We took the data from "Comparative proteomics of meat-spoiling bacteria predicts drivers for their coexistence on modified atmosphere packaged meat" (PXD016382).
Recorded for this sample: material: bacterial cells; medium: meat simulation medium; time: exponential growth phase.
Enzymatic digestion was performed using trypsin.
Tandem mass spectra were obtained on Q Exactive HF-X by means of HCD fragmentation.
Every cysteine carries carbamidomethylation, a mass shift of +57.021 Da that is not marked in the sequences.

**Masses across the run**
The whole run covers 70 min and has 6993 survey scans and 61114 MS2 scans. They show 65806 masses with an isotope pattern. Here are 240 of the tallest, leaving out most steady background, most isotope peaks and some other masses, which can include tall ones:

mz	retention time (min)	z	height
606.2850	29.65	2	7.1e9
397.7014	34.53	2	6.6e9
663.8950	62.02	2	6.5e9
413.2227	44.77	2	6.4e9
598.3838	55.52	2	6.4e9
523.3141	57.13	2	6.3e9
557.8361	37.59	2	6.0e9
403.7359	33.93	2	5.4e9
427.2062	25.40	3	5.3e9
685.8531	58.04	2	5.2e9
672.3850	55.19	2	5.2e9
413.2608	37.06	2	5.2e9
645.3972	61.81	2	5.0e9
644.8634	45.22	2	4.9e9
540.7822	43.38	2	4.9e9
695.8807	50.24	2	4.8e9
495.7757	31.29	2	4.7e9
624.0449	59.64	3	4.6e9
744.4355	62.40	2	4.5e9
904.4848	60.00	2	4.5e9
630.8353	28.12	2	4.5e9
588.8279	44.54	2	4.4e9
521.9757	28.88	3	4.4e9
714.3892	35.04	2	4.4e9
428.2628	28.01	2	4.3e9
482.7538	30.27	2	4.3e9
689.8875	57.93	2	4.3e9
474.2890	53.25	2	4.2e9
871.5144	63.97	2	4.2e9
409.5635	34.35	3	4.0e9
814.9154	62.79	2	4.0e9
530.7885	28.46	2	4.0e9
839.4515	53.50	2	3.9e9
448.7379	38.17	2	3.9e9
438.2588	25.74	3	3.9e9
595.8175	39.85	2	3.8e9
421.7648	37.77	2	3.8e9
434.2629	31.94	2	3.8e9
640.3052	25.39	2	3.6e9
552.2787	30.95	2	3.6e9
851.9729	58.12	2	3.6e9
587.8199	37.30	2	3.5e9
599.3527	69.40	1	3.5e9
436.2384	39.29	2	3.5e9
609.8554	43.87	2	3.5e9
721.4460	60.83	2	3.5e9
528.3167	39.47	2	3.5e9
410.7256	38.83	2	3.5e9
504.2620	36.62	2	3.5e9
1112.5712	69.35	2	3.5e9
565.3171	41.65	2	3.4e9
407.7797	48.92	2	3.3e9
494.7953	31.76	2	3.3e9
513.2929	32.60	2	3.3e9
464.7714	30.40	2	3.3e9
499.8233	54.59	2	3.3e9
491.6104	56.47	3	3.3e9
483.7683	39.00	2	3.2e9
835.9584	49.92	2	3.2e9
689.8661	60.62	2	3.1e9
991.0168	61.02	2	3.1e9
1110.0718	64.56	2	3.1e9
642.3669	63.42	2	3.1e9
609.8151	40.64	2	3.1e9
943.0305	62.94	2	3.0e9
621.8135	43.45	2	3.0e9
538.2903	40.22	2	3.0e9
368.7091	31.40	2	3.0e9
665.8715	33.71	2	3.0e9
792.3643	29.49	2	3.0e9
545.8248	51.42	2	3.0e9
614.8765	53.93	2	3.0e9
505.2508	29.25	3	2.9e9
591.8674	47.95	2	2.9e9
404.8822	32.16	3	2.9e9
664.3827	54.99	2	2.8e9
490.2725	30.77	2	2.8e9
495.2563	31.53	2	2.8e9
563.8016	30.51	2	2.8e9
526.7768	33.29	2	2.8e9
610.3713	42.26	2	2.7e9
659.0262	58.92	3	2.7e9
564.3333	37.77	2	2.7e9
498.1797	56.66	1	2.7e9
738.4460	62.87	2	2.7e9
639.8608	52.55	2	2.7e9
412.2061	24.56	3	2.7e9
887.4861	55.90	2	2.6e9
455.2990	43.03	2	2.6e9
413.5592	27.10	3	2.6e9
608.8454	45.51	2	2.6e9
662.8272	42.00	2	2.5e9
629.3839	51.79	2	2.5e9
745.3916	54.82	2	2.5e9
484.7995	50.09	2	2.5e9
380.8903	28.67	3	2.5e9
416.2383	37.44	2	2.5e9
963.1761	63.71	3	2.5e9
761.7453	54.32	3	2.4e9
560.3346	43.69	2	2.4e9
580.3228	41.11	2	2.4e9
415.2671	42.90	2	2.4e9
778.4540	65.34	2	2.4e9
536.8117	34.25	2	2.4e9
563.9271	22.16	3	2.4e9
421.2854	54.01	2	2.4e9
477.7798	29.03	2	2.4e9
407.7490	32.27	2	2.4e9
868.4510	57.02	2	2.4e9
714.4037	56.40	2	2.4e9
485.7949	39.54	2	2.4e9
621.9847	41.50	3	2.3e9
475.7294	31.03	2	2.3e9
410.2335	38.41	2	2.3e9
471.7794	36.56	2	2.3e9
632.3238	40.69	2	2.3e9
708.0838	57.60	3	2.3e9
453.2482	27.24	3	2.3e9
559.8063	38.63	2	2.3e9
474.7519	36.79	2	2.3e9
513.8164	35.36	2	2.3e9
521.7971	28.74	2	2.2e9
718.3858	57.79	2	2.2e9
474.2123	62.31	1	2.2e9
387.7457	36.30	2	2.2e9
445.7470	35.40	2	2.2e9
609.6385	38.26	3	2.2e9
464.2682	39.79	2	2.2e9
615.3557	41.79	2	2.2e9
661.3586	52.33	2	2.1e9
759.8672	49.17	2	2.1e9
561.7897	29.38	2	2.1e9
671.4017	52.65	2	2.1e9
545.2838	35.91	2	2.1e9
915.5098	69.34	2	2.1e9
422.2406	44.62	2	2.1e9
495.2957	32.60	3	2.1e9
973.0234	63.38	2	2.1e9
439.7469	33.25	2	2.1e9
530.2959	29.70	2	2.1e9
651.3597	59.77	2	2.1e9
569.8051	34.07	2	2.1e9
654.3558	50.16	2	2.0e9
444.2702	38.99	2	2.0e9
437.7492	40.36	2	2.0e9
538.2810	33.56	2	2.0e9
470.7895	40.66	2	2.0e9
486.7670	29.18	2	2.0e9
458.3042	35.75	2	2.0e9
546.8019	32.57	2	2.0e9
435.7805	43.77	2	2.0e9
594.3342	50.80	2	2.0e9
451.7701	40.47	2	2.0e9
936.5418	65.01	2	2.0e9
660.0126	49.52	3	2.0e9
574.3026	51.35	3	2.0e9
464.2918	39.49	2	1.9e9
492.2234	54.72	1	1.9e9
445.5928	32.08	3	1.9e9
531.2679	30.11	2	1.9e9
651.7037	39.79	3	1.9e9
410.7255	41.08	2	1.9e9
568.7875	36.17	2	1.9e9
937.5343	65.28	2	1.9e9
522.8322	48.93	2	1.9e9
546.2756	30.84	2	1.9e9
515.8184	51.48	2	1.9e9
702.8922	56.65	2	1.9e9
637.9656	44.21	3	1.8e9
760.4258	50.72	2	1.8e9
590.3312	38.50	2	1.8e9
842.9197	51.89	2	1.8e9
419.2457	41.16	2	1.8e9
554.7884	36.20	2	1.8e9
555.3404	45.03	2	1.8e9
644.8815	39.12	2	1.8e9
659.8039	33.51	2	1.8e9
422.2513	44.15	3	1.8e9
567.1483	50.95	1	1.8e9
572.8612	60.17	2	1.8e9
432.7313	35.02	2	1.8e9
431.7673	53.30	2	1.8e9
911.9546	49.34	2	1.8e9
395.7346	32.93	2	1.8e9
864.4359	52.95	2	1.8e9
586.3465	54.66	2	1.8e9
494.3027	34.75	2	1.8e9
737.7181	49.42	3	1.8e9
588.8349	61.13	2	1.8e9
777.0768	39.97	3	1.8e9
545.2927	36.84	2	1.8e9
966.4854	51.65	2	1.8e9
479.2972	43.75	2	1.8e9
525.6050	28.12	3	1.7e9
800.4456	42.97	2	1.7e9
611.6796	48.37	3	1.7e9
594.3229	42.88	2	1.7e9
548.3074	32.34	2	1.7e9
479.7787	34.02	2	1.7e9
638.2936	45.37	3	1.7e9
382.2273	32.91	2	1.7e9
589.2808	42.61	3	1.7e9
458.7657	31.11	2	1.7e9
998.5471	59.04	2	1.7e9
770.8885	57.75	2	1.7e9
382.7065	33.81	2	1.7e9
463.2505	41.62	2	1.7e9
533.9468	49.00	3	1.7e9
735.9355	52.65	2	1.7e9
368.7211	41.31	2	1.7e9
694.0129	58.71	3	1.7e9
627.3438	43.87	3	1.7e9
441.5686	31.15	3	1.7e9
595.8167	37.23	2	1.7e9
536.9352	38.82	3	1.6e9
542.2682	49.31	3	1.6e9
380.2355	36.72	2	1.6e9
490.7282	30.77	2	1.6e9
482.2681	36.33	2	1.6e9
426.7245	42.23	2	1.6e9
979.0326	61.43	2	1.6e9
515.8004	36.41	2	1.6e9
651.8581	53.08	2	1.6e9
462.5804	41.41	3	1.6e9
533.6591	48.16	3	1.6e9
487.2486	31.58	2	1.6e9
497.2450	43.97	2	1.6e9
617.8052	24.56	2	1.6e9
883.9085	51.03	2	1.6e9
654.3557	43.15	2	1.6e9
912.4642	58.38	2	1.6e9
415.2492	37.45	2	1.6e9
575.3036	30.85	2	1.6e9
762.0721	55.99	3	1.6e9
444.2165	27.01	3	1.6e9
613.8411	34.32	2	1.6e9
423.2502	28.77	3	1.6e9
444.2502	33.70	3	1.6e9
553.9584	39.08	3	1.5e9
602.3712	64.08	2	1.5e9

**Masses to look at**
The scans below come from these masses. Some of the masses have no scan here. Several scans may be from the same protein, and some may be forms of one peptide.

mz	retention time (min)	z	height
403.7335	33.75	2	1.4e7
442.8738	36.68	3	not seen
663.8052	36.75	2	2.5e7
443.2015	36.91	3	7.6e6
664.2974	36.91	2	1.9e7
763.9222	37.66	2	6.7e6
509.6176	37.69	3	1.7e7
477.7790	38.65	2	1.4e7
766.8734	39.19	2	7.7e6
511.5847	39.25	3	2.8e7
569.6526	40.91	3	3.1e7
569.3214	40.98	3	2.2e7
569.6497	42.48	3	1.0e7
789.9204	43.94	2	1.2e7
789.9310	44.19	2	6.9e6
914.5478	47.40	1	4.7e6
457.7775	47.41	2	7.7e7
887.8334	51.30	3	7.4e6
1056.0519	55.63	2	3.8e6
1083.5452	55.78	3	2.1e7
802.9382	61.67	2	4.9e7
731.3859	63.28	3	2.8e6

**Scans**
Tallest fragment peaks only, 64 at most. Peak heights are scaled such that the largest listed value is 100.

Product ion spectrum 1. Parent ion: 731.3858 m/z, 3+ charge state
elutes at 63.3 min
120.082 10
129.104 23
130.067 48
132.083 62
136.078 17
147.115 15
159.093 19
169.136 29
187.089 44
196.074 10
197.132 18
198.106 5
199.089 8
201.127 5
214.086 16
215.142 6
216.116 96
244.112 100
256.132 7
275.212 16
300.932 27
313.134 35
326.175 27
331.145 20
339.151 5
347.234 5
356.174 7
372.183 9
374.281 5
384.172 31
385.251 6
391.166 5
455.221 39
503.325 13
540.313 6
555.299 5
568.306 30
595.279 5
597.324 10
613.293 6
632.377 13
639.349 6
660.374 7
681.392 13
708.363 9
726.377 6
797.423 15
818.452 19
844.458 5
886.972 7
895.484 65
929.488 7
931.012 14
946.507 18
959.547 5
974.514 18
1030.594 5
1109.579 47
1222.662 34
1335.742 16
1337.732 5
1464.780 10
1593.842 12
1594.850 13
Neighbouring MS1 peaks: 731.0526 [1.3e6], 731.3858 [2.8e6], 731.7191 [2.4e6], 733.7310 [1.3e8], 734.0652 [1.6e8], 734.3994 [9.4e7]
Proposed peptides:
1. GWSAPVEEIIYQWEEVKK picked at isotope +1	99%
From: Phosphoribosylanthranilate isomerase (CKN69_10955, A0A7Z8CXI8)
Labelled peaks: {"y1-H2O": 129.10, "imm Y": 136.08, "y1": 147.12, "imm W": 159.09, "internal PV-CO": 169.14, "internal PV": 197.13, "a2": 216.12, "b2": 244.11, "internal SAP": 256.13, "y2": 275.21, "b3-H2O": 313.13, "internal PVE": 326.18, "b3": 331.15, "internal EEI": 372.18, "y3": 374.28, "b4-H2O": 384.17, "internal PVEE": 455.22, "y4": 503.33, "internal PVEEI": 568.31, "internal PVEEII": 681.39, "y12(2+)": 797.42, "y6": 818.45, "y14-NH3(2+)": 886.97, "y14(2+)": 895.48, "y7-NH3": 929.49, "y15(2+)": 931.01, "y7": 946.51, "y16(2+)": 974.51, "y8": 1109.58, "y9": 1222.66, "y10": 1335.74, "y11": 1464.78, "y12": 1593.84, "y12 M+1": 1594.85}

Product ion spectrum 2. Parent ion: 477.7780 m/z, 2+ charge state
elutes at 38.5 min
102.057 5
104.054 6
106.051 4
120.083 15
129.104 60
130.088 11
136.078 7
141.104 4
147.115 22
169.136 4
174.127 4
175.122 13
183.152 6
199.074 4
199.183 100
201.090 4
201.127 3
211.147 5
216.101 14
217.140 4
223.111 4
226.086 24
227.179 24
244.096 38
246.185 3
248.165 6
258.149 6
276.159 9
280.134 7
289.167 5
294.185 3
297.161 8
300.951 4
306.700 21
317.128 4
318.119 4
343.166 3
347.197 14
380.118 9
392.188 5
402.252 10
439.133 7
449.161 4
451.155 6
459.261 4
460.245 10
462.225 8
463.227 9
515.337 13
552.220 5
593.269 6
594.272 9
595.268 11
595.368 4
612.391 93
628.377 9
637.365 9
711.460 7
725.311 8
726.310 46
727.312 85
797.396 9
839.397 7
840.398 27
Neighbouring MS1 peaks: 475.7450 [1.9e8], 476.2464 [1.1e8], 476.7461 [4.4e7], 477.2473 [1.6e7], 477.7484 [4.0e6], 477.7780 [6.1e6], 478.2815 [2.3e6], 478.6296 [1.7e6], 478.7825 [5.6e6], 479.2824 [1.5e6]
Proposed peptides:
1. ENVPLINR	99%
From: Bacteriocin immunity protein (MX635_10160, A0AAW8RCY6)
Labelled peaks: {"a1": 102.06, "y1": 175.12, "a2": 216.10, "b2-H2O": 226.09, "b2": 244.10, "y2": 289.17, "y5(2+)": 306.70, "b3": 343.17, "y3": 402.25, "y4": 515.34, "y5-NH3": 595.37, "y5": 612.39, "y6": 711.46}

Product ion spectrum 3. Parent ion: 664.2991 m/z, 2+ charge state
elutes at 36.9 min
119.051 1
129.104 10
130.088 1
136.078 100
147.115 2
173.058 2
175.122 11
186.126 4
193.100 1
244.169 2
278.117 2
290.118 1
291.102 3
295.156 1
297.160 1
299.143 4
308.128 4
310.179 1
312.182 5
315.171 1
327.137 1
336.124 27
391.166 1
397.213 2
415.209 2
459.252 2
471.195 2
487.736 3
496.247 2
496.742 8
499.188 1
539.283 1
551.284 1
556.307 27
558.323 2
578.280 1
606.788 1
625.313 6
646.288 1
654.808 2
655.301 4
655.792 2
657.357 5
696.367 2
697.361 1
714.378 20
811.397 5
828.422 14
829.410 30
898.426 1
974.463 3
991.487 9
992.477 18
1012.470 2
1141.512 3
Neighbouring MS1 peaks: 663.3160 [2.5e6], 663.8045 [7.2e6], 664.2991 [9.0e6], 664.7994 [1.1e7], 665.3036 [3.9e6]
Proposed peptides:
1. DGYYN[Deamidated]GTPFHR	99%
From: Peptidyl-prolyl cis-trans isomerase (CKN69_07585, A0A5F0N0Q0)
Labelled peaks: {"imm Y": 136.08, "b2": 173.06, "y1": 175.12, "y2-NH3": 295.16, "internal YY-CO": 299.14, "a3": 308.13, "y2": 312.18, "internal YY": 327.14, "b3": 336.12, "y7(2+)": 415.21, "y3": 459.25, "a4": 471.20, "y8-H2O(2+)": 487.74, "y8(2+)": 496.74, "b4": 499.19, "y4-NH3": 539.28, "y4": 556.31, "y10(2+)": 606.79, "y5": 657.36, "y6-H2O": 696.37, "y6": 714.38, "y7-H2O": 811.40, "y7": 829.41, "y8-H2O": 974.46, "y8": 992.48}

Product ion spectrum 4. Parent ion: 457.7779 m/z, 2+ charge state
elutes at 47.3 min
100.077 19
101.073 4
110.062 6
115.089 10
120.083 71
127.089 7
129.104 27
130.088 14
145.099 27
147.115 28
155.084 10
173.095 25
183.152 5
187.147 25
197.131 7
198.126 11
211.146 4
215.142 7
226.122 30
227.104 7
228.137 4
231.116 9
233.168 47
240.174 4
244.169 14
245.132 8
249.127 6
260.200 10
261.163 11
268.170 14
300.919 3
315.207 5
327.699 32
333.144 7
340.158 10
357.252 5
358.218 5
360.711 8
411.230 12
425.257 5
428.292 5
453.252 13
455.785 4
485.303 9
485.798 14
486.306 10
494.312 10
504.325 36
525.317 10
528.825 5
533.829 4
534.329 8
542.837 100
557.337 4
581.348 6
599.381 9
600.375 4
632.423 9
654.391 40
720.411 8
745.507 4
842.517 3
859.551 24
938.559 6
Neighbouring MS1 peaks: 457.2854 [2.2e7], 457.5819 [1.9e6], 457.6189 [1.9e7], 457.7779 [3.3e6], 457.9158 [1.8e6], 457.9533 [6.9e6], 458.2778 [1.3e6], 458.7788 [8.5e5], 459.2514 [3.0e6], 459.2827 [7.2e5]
Proposed peptides:
1. LFPELAPK	99%
From: Peptidyl-prolyl cis-trans isomerase (CKN69_07585, A0A5F0N0Q0)
Labelled peaks: {"imm F": 120.08, "y1-H2O": 129.10, "y1-NH3": 130.09, "y1": 147.12, "a2": 233.17, "y2": 244.17, "b2": 261.16, "y3": 315.21, "y6(2+)": 327.70, "b3": 358.22, "internal PELA": 411.23, "y4": 428.29, "y5": 557.34, "y6": 654.39}

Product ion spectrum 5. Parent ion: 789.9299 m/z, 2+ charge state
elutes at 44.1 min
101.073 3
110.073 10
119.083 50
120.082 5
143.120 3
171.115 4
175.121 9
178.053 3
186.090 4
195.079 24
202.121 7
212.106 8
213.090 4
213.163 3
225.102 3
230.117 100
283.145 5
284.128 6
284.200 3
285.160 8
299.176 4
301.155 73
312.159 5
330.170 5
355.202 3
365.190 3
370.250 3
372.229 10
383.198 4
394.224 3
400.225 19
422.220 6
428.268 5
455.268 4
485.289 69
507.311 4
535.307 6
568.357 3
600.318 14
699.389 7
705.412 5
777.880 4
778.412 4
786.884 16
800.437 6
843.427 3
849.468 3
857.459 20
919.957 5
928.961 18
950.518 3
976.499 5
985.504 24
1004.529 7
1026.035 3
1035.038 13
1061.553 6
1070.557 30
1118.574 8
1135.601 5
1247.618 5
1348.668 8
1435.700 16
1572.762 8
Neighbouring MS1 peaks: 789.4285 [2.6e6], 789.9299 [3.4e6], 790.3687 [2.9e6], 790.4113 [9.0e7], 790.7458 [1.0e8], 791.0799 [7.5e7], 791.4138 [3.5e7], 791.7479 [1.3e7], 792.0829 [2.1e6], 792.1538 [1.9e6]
Proposed peptides:
1. LSEIGQTAGLNGVYR picked at isotope +1	85%
From: Bacteriocin immunity protein (MX635_10160, A0AAW8RCY6)
Labelled peaks: {"imm Q": 101.07, "y1": 175.12, "b3-H2O": 312.16, "b3": 330.17, "y8": 849.47, "y9": 950.52, "y10-NH3": 1061.55, "y11-NH3": 1118.57, "y11": 1135.60}

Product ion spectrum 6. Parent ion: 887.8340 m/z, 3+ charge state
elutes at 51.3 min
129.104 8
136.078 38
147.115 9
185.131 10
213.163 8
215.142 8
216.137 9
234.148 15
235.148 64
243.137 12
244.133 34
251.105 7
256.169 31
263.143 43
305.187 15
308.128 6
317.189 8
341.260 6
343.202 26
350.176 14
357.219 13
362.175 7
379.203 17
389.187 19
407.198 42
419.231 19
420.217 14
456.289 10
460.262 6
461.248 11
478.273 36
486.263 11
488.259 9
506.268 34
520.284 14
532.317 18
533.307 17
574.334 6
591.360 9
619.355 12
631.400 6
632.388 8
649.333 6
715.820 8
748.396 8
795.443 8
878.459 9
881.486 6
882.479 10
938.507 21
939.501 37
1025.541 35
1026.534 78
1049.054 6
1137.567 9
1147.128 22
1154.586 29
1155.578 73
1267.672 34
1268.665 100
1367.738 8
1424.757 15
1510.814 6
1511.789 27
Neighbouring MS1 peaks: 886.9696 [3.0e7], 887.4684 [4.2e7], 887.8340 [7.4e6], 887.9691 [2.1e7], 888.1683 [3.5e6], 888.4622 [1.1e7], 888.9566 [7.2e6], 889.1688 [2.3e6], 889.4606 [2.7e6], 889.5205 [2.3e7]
Proposed peptides:
1. IAALPVGANDKPN[Deamidated]EEVTVQQINVIK	10%
2. IAALPVGANDKPNEEVTVQQIN[Deamidated]VIK	10%
3. IAALPVGAN[Deamidated]DKPNEEVTVQQINVIK	5%
These differ only in where the modification sits.
From: Peptidyl-prolyl cis-trans isomerase (CKN69_07585, A0A5F0N0Q0), if the peptide is right
Labelled peaks (best match): {"y1-H2O": 129.10, "y1": 147.12, "b2": 185.13, "b3": 256.17, "y3-H2O": 341.26, "y4-NH3": 456.29, "b12(2+)": 574.33, "y19(2+)": 1049.05, "y21(2+)": 1147.13}

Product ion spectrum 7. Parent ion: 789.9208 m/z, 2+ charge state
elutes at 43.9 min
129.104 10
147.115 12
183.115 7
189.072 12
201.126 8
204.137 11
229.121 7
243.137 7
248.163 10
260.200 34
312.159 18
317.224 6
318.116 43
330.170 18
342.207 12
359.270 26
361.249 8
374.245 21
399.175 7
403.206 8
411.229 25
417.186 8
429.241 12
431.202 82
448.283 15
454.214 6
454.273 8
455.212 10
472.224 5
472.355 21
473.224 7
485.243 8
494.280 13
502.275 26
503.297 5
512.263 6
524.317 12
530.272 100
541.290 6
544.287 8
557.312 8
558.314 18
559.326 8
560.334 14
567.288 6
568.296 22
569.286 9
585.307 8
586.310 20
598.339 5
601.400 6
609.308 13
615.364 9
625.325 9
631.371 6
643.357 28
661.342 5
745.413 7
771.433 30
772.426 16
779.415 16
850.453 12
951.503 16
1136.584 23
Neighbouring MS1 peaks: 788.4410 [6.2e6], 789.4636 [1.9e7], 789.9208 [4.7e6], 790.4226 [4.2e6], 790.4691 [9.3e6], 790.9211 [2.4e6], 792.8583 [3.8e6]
Proposed peptides:
1. LSEIGQTAGLN[Deamidated]GVYR	99%
From: Bacteriocin immunity protein (MX635_10160, A0AAW8RCY6)
Labelled peaks: {"b2-H2O": 183.12, "b2": 201.13, "b3-H2O": 312.16, "b3": 330.17, "y4": 494.28, "y5": 609.31, "y7": 779.42, "y8": 850.45, "y9": 951.50, "y11": 1136.58}

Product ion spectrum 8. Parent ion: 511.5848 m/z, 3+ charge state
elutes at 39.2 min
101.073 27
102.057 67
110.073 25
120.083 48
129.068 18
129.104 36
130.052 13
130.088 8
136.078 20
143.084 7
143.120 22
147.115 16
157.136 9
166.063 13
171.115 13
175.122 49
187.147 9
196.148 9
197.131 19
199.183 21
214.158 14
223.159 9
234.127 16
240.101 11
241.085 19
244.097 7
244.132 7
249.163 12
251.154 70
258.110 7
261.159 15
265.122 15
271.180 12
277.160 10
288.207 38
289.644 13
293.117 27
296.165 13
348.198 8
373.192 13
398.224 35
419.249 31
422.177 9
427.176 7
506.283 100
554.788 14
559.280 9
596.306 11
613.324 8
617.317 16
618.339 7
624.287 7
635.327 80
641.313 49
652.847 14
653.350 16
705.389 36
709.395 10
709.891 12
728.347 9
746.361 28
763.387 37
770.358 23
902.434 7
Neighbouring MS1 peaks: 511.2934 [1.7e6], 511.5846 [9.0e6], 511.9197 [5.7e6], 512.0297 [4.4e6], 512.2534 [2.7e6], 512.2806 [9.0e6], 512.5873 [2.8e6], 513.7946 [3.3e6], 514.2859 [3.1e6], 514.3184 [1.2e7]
Proposed peptides:
1. LHFNEEQESMIR	99%
From: Bacteriocin immunity protein (MX635_10160, A0AAW8RCY6)
Labelled peaks: {"imm Q": 101.07, "imm E": 102.06, "imm H": 110.07, "imm F": 120.08, "y1": 175.12, "a2": 223.16, "internal EQ-H2O": 240.10, "internal NE": 244.10, "b2": 251.15, "internal EQ": 258.11, "y2-NH3": 271.18, "y2": 288.21, "y6-H2O(2+)": 373.19, "b3": 398.22, "y3": 419.25, "y4": 506.28, "y5-H2O": 617.32, "b5-NH3": 624.29, "y5": 635.33, "b5": 641.31, "y6-NH3": 746.36, "y6": 763.39, "b6": 770.36}

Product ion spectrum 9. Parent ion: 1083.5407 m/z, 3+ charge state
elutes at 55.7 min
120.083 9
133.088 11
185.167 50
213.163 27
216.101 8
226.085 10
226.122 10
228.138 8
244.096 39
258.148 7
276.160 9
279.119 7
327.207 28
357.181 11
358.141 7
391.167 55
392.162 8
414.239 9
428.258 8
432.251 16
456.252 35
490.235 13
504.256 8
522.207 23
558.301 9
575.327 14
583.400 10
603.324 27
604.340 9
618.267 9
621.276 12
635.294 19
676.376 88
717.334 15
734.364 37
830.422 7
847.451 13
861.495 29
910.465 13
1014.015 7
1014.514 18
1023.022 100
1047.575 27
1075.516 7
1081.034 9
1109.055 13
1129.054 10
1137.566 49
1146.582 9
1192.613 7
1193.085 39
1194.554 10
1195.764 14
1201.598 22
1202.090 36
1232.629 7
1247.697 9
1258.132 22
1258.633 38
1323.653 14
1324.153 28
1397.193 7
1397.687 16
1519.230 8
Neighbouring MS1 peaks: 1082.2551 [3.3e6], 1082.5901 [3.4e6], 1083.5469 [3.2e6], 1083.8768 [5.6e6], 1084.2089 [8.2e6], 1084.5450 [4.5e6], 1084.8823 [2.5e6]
Proposed peptides:
1. VINEFMIQGGDPQGNGTGGESIWGKPFGVEK	90%
From: Peptidyl-prolyl cis-trans isomerase (CKN69_07585, A0A5F0N0Q0)
Labelled peaks: {"imm F": 120.08, "a2": 185.17, "b2": 213.16, "internal GTG": 216.10, "internal NE-H2O": 226.09, "internal PQ": 226.12, "internal IN": 228.14, "internal NE": 244.10, "y2-H2O": 258.15, "y2": 276.16, "internal FM": 279.12, "b3": 327.21, "internal INE": 357.18, "internal QGGD": 358.14, "internal NEF": 391.17, "y4-H2O": 414.24, "a4": 428.26, "y4": 432.25, "b4": 456.25, "internal INEF": 504.26, "internal NEFM": 522.21, "a5": 575.33, "b5": 603.32, "y6": 676.38, "b6-NH3": 717.33, "b6": 734.36, "b7-NH3": 830.42, "b7": 847.45, "y8": 861.50, "y18(2+)": 910.47, "y20-H2O(2+)": 1014.02, "b9-H2O": 1014.51, "y20(2+)": 1023.02, "y9": 1047.58, "y22(2+)": 1109.06, "y23-NH3(2+)": 1129.05, "y23(2+)": 1137.57, "y24-NH3(2+)": 1193.09, "y24(2+)": 1201.60, "y24(2+) M+1": 1202.09, "y11": 1247.70, "y25(2+)": 1258.13, "y25(2+) M+1": 1258.63, "y26(2+)": 1323.65, "y26(2+) M+1": 1324.15, "y27(2+)": 1397.19, "y27(2+) M+1": 1397.69}

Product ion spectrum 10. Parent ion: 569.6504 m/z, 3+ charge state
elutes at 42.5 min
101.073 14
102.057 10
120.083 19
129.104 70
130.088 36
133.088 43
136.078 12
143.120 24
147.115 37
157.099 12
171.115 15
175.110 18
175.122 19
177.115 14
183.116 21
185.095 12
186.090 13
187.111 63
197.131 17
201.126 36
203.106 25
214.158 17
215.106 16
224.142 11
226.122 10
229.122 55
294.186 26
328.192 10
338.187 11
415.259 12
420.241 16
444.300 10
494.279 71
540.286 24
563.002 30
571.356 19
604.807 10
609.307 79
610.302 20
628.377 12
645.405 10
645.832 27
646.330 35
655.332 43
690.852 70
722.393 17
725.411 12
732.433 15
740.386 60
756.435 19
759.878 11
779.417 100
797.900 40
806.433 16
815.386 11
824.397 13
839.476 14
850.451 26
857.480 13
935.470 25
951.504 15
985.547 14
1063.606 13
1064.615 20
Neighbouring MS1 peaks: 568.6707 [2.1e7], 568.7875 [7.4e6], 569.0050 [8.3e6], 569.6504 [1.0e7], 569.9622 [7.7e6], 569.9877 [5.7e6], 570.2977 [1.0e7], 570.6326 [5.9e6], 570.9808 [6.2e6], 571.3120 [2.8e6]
Against scan 7, this peptide measures about 128.10 Da heavier. Recurring here: that scan's y4, y5, y7, y8 and y9.
Proposed peptides:
1. KLSEIGQTAGLN[Deamidated]GVYR	99%
From: Bacteriocin immunity protein (MX635_10160, A0AAW8RCY6)
Labelled peaks: {"imm Q": 101.07, "imm E": 102.06, "imm Y": 136.08, "y1": 175.12, "y2": 338.19, "b8-H2O(2+)": 420.24, "y4": 494.28, "y10(2+)": 540.29, "b5": 571.36, "y5": 609.31, "b6": 628.38, "y6": 722.39, "b7": 756.44, "y7": 779.42, "b8-H2O": 839.48, "y8": 850.45, "b8": 857.48, "y9": 951.50, "b10": 985.55}

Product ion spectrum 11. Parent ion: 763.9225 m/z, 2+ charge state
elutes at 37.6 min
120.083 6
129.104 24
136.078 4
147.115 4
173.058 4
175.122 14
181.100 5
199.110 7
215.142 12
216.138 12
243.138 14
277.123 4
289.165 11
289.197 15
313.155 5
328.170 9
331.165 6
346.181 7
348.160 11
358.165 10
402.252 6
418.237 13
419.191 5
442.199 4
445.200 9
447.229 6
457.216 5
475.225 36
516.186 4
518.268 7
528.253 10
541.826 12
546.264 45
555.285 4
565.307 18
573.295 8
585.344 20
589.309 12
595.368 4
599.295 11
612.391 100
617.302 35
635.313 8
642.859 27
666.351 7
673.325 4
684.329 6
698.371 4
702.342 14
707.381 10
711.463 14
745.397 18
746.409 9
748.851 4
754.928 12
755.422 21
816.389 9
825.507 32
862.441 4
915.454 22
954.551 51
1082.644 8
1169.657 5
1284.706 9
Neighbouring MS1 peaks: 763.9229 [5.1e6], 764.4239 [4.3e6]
Compared with scan 2, the neutral mass is about 572.29 Da heavier. The peaks in common include scan 2's y1, y2, y3, y5 and y6. Moved by the same mass: scan 2's b2 to 816.39 (b7 here), b3 to 915.45 (b8 here).
Proposed peptides:
1. LEDSKENVPLINR	99%
From: Bacteriocin immunity protein (MX635_10160, A0AAW8RCY6)
Labelled peaks: {"y1": 175.12, "a2": 215.14, "internal SK": 216.14, "b2": 243.14, "y2": 289.17, "internal DSK-H2O": 313.16, "internal DSK": 331.17, "b3": 358.17, "y3": 402.25, "b4": 445.20, "y9(2+)": 541.83, "b5-H2O": 555.29, "b5": 573.30, "y10(2+)": 585.34, "y5-NH3": 595.37, "y5": 612.39, "y11(2+)": 642.86, "b6-H2O": 684.33, "y12-H2O(2+)": 698.37, "b6": 702.34, "y12(2+)": 707.38, "y6": 711.46, "b7": 816.39, "y7": 825.51, "b8": 915.45, "y8": 954.55, "y9": 1082.64, "y11": 1284.71}

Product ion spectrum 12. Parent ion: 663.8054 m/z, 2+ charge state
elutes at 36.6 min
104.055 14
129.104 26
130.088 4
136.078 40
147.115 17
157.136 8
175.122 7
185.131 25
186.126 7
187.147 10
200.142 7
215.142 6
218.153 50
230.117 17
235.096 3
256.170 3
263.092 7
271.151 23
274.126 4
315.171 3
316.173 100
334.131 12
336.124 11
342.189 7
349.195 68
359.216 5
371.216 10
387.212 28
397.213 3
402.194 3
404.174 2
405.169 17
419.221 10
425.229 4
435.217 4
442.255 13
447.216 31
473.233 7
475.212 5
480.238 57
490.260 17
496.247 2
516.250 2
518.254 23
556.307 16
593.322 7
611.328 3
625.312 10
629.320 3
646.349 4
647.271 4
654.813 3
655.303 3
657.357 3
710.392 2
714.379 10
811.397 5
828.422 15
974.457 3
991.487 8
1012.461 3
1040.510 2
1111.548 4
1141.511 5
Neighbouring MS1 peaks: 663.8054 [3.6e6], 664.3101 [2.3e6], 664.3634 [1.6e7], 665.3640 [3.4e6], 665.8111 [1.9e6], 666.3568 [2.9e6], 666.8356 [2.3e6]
Against scan 3, the neutral mass is about 0.99 Da lighter. The peaks in common include scan 3's b3, y1, y4, y5 and y6. Shifted by that mass, divided by the ion's charge: scan 3's y7 to 828.42, y8 to 991.49, y8(2+) to 496.25.
Proposed peptides:
1. DGYYNGTPFHR	90%
From: Peptidyl-prolyl cis-trans isomerase (CKN69_07585, A0A5F0N0Q0)
Labelled peaks: {"imm Y": 136.08, "y1": 175.12, "b3": 336.12, "y8(2+)": 496.25, "y4": 556.31, "y5": 657.36, "y6": 714.38, "y7-NH3": 811.40, "y7": 828.42, "y8-NH3": 974.46, "y8": 991.49}

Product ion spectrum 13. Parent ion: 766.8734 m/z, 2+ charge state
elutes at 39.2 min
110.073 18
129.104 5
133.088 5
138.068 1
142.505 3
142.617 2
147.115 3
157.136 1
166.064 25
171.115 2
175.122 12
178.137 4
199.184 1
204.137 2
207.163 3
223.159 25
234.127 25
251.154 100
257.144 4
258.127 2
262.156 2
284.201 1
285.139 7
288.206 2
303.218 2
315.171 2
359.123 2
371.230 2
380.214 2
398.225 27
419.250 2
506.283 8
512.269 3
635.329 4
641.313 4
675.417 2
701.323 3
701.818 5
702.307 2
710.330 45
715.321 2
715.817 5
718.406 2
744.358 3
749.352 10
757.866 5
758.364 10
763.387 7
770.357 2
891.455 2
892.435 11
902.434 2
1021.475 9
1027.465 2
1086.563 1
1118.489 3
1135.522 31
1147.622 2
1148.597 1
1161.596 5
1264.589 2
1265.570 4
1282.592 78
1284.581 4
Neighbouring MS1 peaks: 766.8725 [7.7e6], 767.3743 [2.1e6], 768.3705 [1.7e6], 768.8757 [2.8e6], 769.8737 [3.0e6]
The same neutral mass as scan 8, in a different charge state and at about the same time. Shared peaks include scan 8's b5, b6, y1, y2, y3, y4, y5 and y6.
Proposed peptides:
1. LHFNEEQESMIR	99%
From: Bacteriocin immunity protein (MX635_10160, A0AAW8RCY6)
Labelled peaks: {"imm H": 110.07, "y1": 175.12, "a2": 223.16, "b2": 251.15, "internal HF-CO": 257.14, "internal HF": 285.14, "y2": 288.21, "b3-H2O": 380.21, "b3": 398.23, "y3": 419.25, "y4": 506.28, "b4": 512.27, "y5": 635.33, "b5": 641.31, "y11-H2O(2+)": 701.32, "y11-NH3(2+)": 701.82, "y11(2+)": 710.33, "prec-H2O(2+)": 757.87, "prec-NH3(2+)": 758.36, "y6": 763.39, "b6": 770.36, "y7": 892.44, "y8": 1021.48, "b8": 1027.47, "y9-NH3": 1118.49, "y9": 1135.52, "y10-H2O": 1264.59, "y10-NH3": 1265.57, "y10": 1282.59}

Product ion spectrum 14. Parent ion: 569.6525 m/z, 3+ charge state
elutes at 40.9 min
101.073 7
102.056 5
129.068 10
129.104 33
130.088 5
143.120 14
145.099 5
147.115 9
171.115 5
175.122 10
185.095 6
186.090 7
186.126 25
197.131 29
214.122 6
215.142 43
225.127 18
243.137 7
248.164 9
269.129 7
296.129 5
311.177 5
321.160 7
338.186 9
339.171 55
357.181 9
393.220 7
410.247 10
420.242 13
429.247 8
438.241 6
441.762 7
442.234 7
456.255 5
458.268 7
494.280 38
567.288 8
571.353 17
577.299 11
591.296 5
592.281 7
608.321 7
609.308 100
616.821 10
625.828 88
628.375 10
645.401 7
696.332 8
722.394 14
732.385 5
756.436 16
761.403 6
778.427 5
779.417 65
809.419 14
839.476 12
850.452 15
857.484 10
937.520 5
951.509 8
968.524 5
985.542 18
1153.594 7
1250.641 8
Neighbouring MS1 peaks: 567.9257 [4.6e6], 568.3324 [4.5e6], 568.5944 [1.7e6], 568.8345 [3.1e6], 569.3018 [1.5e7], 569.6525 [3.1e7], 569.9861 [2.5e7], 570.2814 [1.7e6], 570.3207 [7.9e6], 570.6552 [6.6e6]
Same precursor as scan 10, but 2 min earlier. Recurring here: that scan's y1, y2, y4, y5, y6, y7, y8 and y9.
Proposed peptides:
1. KLSEIGQTAGLN[Deamidated]GVYR	99%
From: Bacteriocin immunity protein (MX635_10160, A0AAW8RCY6)
Labelled peaks: {"imm Q": 101.07, "imm E": 102.06, "internal AG": 129.07, "internal IG-CO": 143.12, "internal IG": 171.12, "y1": 175.12, "internal GQ": 186.09, "internal EI-CO": 215.14, "internal EI-H2O": 225.13, "internal EI": 243.14, "y2-NH3": 321.16, "y2": 338.19, "internal AGLN[Deamidated]": 357.18, "b8-H2O(2+)": 420.24, "b8(2+)": 429.25, "b9-NH3(2+)": 456.26, "b4": 458.27, "y4": 494.28, "b5": 571.35, "y5-NH3": 592.28, "y5": 609.31, "y12-NH3(2+)": 616.82, "b6": 628.38, "y6": 722.39, "b7": 756.44, "y7": 779.42, "b8-H2O": 839.48, "y8": 850.45, "b8": 857.48, "y9": 951.51, "b10-NH3": 968.52, "b10": 985.54}

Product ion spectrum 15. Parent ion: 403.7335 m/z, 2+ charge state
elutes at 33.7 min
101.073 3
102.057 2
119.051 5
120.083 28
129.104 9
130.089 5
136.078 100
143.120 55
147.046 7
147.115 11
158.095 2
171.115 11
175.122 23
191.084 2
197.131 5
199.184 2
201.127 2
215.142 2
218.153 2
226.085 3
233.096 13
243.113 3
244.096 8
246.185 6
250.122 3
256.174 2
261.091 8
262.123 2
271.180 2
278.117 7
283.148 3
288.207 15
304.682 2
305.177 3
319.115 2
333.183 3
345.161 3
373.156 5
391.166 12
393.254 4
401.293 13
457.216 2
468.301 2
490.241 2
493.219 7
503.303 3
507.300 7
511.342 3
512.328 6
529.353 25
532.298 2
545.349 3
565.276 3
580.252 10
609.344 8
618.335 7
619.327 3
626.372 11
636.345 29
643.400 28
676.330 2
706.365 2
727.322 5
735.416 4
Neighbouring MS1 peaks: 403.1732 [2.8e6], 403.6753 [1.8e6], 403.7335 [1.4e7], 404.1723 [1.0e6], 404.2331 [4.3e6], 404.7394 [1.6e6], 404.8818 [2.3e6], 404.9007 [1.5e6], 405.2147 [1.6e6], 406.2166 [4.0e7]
Proposed peptides:
1. AVENFVK	90%
From: Peptidyl-prolyl cis-trans isomerase (CKN69_07585, A0A5F0N0Q0)
Labelled peaks: {"imm E": 102.06, "imm F": 120.08, "y1-H2O": 129.10, "y1-NH3": 130.09, "a2": 143.12, "y1": 147.12, "b2": 171.12, "y2": 246.19, "internal ENF-H2O": 373.16, "internal ENF": 391.17, "y3": 393.25, "y4": 507.30, "y5-H2O": 618.34, "y5": 636.35, "y6": 735.42}

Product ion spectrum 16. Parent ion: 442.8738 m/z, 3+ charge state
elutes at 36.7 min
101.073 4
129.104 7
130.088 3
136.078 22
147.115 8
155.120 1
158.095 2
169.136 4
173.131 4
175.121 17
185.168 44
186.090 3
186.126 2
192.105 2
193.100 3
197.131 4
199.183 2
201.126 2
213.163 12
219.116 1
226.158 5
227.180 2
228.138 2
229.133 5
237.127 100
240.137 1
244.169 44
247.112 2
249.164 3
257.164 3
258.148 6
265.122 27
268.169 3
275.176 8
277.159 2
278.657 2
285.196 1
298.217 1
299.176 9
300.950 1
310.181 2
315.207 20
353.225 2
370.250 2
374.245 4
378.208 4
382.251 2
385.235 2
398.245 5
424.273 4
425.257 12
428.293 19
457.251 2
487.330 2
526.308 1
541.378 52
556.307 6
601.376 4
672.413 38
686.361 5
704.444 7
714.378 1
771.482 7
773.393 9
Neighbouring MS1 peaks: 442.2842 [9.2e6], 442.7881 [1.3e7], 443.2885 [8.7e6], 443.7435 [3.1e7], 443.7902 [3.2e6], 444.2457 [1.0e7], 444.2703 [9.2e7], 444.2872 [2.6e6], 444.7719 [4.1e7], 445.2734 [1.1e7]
Same neutral mass as scan 12, in a different charge state and at about the same time. The peaks in common include scan 12's y1, y4 and y6.
Proposed peptides:
1. DGYYNGTPFHR	80%
From: Peptidyl-prolyl cis-trans isomerase (CKN69_07585, A0A5F0N0Q0), if the peptide is right
Labelled peaks: {"imm Y": 136.08, "y1-NH3": 158.10, "y1": 175.12, "y4(2+)": 278.66, "y4": 556.31, "y6": 714.38}

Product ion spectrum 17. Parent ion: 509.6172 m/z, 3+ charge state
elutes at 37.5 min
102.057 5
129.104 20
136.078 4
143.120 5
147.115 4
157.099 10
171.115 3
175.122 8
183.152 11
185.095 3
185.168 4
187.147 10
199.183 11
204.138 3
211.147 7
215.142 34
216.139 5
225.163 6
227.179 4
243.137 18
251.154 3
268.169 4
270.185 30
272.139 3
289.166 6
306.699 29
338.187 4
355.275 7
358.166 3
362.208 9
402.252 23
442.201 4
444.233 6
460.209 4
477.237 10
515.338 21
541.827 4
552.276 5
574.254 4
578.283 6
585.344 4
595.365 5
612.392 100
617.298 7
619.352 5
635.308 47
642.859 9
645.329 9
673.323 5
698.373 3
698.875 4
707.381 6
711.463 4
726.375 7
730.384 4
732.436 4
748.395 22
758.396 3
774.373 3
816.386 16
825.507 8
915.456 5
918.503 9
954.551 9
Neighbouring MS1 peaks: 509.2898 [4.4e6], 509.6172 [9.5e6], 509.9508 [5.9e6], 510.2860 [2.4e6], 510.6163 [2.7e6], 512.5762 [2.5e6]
The same neutral mass as scan 11, at another charge and at about the same time. Shared peaks include that scan's y5, y6, y7, y8, y9(2+), y10(2+), y11(2+) and y12(2+).
Proposed peptides:
1. LEDSKENVPLINR	99%
From: Bacteriocin immunity protein (MX635_10160, A0AAW8RCY6)
Labelled peaks: {"imm E": 102.06, "y1": 175.12, "internal PL-CO": 183.15, "internal LI-CO": 199.18, "internal PL": 211.15, "a2": 215.14, "internal SK": 216.14, "internal LI": 227.18, "b2": 243.14, "y2-NH3": 272.14, "y2": 289.17, "y5(2+)": 306.70, "b3": 358.17, "y3": 402.25, "internal EDSK": 460.21, "y4": 515.34, "y9(2+)": 541.83, "y10(2+)": 585.34, "y5-NH3": 595.37, "y5": 612.39, "y11(2+)": 642.86, "y12-H2O(2+)": 698.37, "y12-H2O(2+) M+1": 698.88, "y12(2+)": 707.38, "y6": 711.46, "b7": 816.39, "y7": 825.51, "b8": 915.46, "y8": 954.55}

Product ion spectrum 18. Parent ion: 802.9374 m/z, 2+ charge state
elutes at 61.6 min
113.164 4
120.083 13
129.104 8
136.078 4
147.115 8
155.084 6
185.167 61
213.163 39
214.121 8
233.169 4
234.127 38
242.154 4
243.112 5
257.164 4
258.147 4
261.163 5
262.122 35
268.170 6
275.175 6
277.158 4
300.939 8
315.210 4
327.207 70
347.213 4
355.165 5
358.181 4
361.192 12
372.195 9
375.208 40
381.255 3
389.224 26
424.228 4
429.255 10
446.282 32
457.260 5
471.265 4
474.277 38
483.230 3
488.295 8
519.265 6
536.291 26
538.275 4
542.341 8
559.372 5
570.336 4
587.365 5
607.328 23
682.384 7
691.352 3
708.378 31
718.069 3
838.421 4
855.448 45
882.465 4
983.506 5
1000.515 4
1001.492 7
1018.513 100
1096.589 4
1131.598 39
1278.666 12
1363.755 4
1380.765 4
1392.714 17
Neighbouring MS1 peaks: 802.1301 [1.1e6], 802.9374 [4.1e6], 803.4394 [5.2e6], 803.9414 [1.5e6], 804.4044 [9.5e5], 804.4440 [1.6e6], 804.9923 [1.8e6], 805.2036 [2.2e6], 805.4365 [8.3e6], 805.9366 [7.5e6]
Proposed peptides:
1. LVNFIYFTAFNQK	99%
From: Bacteriocin immunity protein (MX635_10160, A0AAW8RCY6)
Labelled peaks: {"imm F": 120.08, "y1-H2O": 129.10, "imm Y": 136.08, "y1": 147.12, "a2": 185.17, "b2": 213.16, "internal VN": 214.12, "internal FI-CO": 233.17, "internal NF-CO": 234.13, "internal NQ": 243.11, "y2-H2O": 257.16, "y2-NH3": 258.15, "internal FI": 261.16, "internal NF": 262.12, "y2": 275.18, "internal IY": 277.16, "b3": 327.21, "internal VNF": 361.19, "y3-NH3": 372.20, "internal NFI": 375.21, "y3": 389.22, "internal FIY": 424.23, "a4": 446.28, "b4": 474.28, "internal YFTA": 483.23, "y4-NH3": 519.27, "y4": 536.29, "internal NFIY": 538.28, "a5": 559.37, "b5-NH3": 570.34, "b5": 587.37, "y5": 607.33, "y6-NH3": 691.35, "y6": 708.38, "y7-NH3": 838.42, "y7": 855.45, "y8-NH3": 1001.49, "y8": 1018.51, "y9": 1131.60, "y10": 1278.67, "y11": 1392.71}

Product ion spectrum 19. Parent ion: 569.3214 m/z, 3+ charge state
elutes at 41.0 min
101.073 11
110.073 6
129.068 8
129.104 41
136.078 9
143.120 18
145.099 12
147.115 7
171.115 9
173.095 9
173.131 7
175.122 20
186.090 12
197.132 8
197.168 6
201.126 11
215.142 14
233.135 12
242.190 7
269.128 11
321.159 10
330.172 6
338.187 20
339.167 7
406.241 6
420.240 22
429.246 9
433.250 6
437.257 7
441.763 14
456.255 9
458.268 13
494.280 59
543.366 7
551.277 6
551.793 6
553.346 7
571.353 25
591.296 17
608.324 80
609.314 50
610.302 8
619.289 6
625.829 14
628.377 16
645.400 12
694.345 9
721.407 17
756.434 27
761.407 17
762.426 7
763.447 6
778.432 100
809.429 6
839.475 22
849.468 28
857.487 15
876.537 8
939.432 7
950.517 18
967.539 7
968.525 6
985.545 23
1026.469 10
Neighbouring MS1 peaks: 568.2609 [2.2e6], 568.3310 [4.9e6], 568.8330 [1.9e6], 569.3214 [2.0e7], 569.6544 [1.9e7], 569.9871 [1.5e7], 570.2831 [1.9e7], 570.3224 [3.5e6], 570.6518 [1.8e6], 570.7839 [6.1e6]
Relative to scan 10, the neutral mass is about 0.99 Da lighter. Recurring here: scan 10's b5, b6, b7, b8, b10, y1, y2 and y4. Shifted by that mass: that scan's y5 to 608.32, y6 to 721.41, y7 to 778.43, y8 to 849.47, y9 to 950.52.
Proposed peptides:
1. KLSEIGQTAGLNGVYR	99%
From: Bacteriocin immunity protein (MX635_10160, A0AAW8RCY6)
Labelled peaks: {"imm Q": 101.07, "internal AG": 129.07, "imm Y": 136.08, "internal IG-CO": 143.12, "internal TA-CO": 145.10, "internal IG": 171.12, "internal TA": 173.10, "internal LS-CO": 173.13, "y1": 175.12, "internal GQ": 186.09, "internal LS": 201.13, "b2": 242.19, "y2-NH3": 321.16, "internal LSE": 330.17, "y2": 338.19, "b8-H2O(2+)": 420.24, "b8(2+)": 429.25, "y3": 437.26, "b9-NH3(2+)": 456.26, "b4": 458.27, "y4": 494.28, "b5-H2O": 553.35, "b5": 571.35, "y5-NH3": 591.30, "y5": 608.32, "b6": 628.38, "y6": 721.41, "b7": 756.43, "y7-NH3": 761.41, "y7": 778.43, "b8-H2O": 839.48, "y8": 849.47, "b8": 857.49, "y9": 950.52, "b10-H2O": 967.54, "b10-NH3": 968.53, "b10": 985.55}

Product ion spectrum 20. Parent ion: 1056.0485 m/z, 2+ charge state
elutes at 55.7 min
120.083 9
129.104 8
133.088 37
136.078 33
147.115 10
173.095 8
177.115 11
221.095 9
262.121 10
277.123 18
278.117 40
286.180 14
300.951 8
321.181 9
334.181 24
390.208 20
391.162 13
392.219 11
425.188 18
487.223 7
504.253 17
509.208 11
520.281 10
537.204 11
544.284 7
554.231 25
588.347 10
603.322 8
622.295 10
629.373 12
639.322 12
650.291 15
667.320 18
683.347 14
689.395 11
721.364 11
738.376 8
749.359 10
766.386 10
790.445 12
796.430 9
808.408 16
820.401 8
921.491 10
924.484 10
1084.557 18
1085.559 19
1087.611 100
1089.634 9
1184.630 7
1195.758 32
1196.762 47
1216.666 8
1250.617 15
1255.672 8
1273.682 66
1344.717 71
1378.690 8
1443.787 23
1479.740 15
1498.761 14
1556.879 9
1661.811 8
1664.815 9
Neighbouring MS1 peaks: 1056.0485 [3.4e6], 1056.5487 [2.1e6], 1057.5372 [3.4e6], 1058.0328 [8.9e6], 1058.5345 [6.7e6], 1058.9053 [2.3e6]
Proposed peptides:
1. YGLLNATQYYQLYQASSK	90%
From: Phosphoribosylanthranilate isomerase (CKN69_10955, A0A7Z8CXI8)
Labelled peaks: {"y1-H2O": 129.10, "imm Y": 136.08, "y1": 147.12, "b2": 221.10, "y3": 321.18, "b3": 334.18, "y4": 392.22, "y5": 520.28, "y9(2+)": 544.28, "y6": 683.35, "y7": 796.43, "y8": 924.48, "y10": 1250.62, "y11": 1378.69, "y12": 1479.74, "y14": 1664.82}

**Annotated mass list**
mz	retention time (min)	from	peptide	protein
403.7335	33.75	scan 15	AVENFVK	Peptidyl-prolyl cis-trans isomerase (A0A5F0N0Q0)
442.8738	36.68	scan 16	DGYYNGTPFHR (uncertain)	Peptidyl-prolyl cis-trans isomerase (A0A5F0N0Q0), if the peptide is right
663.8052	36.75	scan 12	DGYYNGTPFHR	Peptidyl-prolyl cis-trans isomerase (A0A5F0N0Q0)
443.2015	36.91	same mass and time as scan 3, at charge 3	DGYYN[Deamidated]GTPFHR	Peptidyl-prolyl cis-trans isomerase (A0A5F0N0Q0)
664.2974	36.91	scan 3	DGYYN[Deamidated]GTPFHR	Peptidyl-prolyl cis-trans isomerase (A0A5F0N0Q0)
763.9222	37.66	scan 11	LEDSKENVPLINR	Bacteriocin immunity protein (A0AAW8RCY6)
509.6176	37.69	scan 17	LEDSKENVPLINR	Bacteriocin immunity protein (A0AAW8RCY6)
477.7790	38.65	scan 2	ENVPLINR	Bacteriocin immunity protein (A0AAW8RCY6)
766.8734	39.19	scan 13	LHFNEEQESMIR	Bacteriocin immunity protein (A0AAW8RCY6)
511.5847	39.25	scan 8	LHFNEEQESMIR	Bacteriocin immunity protein (A0AAW8RCY6)
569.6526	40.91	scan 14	KLSEIGQTAGLN[Deamidated]GVYR	Bacteriocin immunity protein (A0AAW8RCY6)
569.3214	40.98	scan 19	KLSEIGQTAGLNGVYR	Bacteriocin immunity protein (A0AAW8RCY6)
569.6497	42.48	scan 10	KLSEIGQTAGLN[Deamidated]GVYR	Bacteriocin immunity protein (A0AAW8RCY6)
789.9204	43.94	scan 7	LSEIGQTAGLN[Deamidated]GVYR	Bacteriocin immunity protein (A0AAW8RCY6)
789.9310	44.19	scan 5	LSEIGQTAGLNGVYR picked at isotope +1	Bacteriocin immunity protein (A0AAW8RCY6)
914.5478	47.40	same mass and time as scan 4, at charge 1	LFPELAPK	Peptidyl-prolyl cis-trans isomerase (A0A5F0N0Q0)
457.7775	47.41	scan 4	LFPELAPK	Peptidyl-prolyl cis-trans isomerase (A0A5F0N0Q0)
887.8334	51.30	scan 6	IAALPVGANDKPN[Deamidated]EEVTVQQINVIK (only a guess)	Peptidyl-prolyl cis-trans isomerase (A0A5F0N0Q0), if the peptide is right
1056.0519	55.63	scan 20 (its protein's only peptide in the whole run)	YGLLNATQYYQLYQASSK	Phosphoribosylanthranilate isomerase (A0A7Z8CXI8) (rests on one peptide)
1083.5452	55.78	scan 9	VINEFMIQGGDPQGNGTGGESIWGKPFGVEK	Peptidyl-prolyl cis-trans isomerase (A0A5F0N0Q0)
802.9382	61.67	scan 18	LVNFIYFTAFNQK	Bacteriocin immunity protein (A0AAW8RCY6)
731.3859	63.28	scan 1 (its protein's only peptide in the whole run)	GWSAPVEEIIYQWEEVKK picked at isotope +1	Phosphoribosylanthranilate isomerase (A0A7Z8CXI8) (rests on one peptide)

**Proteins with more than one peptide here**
- Scans 1 and 20: 2 peptides of Phosphoribosylanthranilate isomerase (CKN69_10955, A0A7Z8CXI8). These scans cover residues 59-76 and 129-146 of its 170 residues.
- Scans 2, 5, 7, 8, 10, 11, 13, 14, 17, 18 and 19: 6 peptides of Bacteriocin immunity protein (MX635_10160, A0AAW8RCY6). These scans cover residues 35-88 of its 97 residues.
- Scans 3, 4, 9, 12 and 15: 4 peptides of Peptidyl-prolyl cis-trans isomerase (CKN69_07585, A0A5F0N0Q0). These scans cover residues 93-107 and 111-152 of its 259 residues. Scans 6 and 16 may belong here too.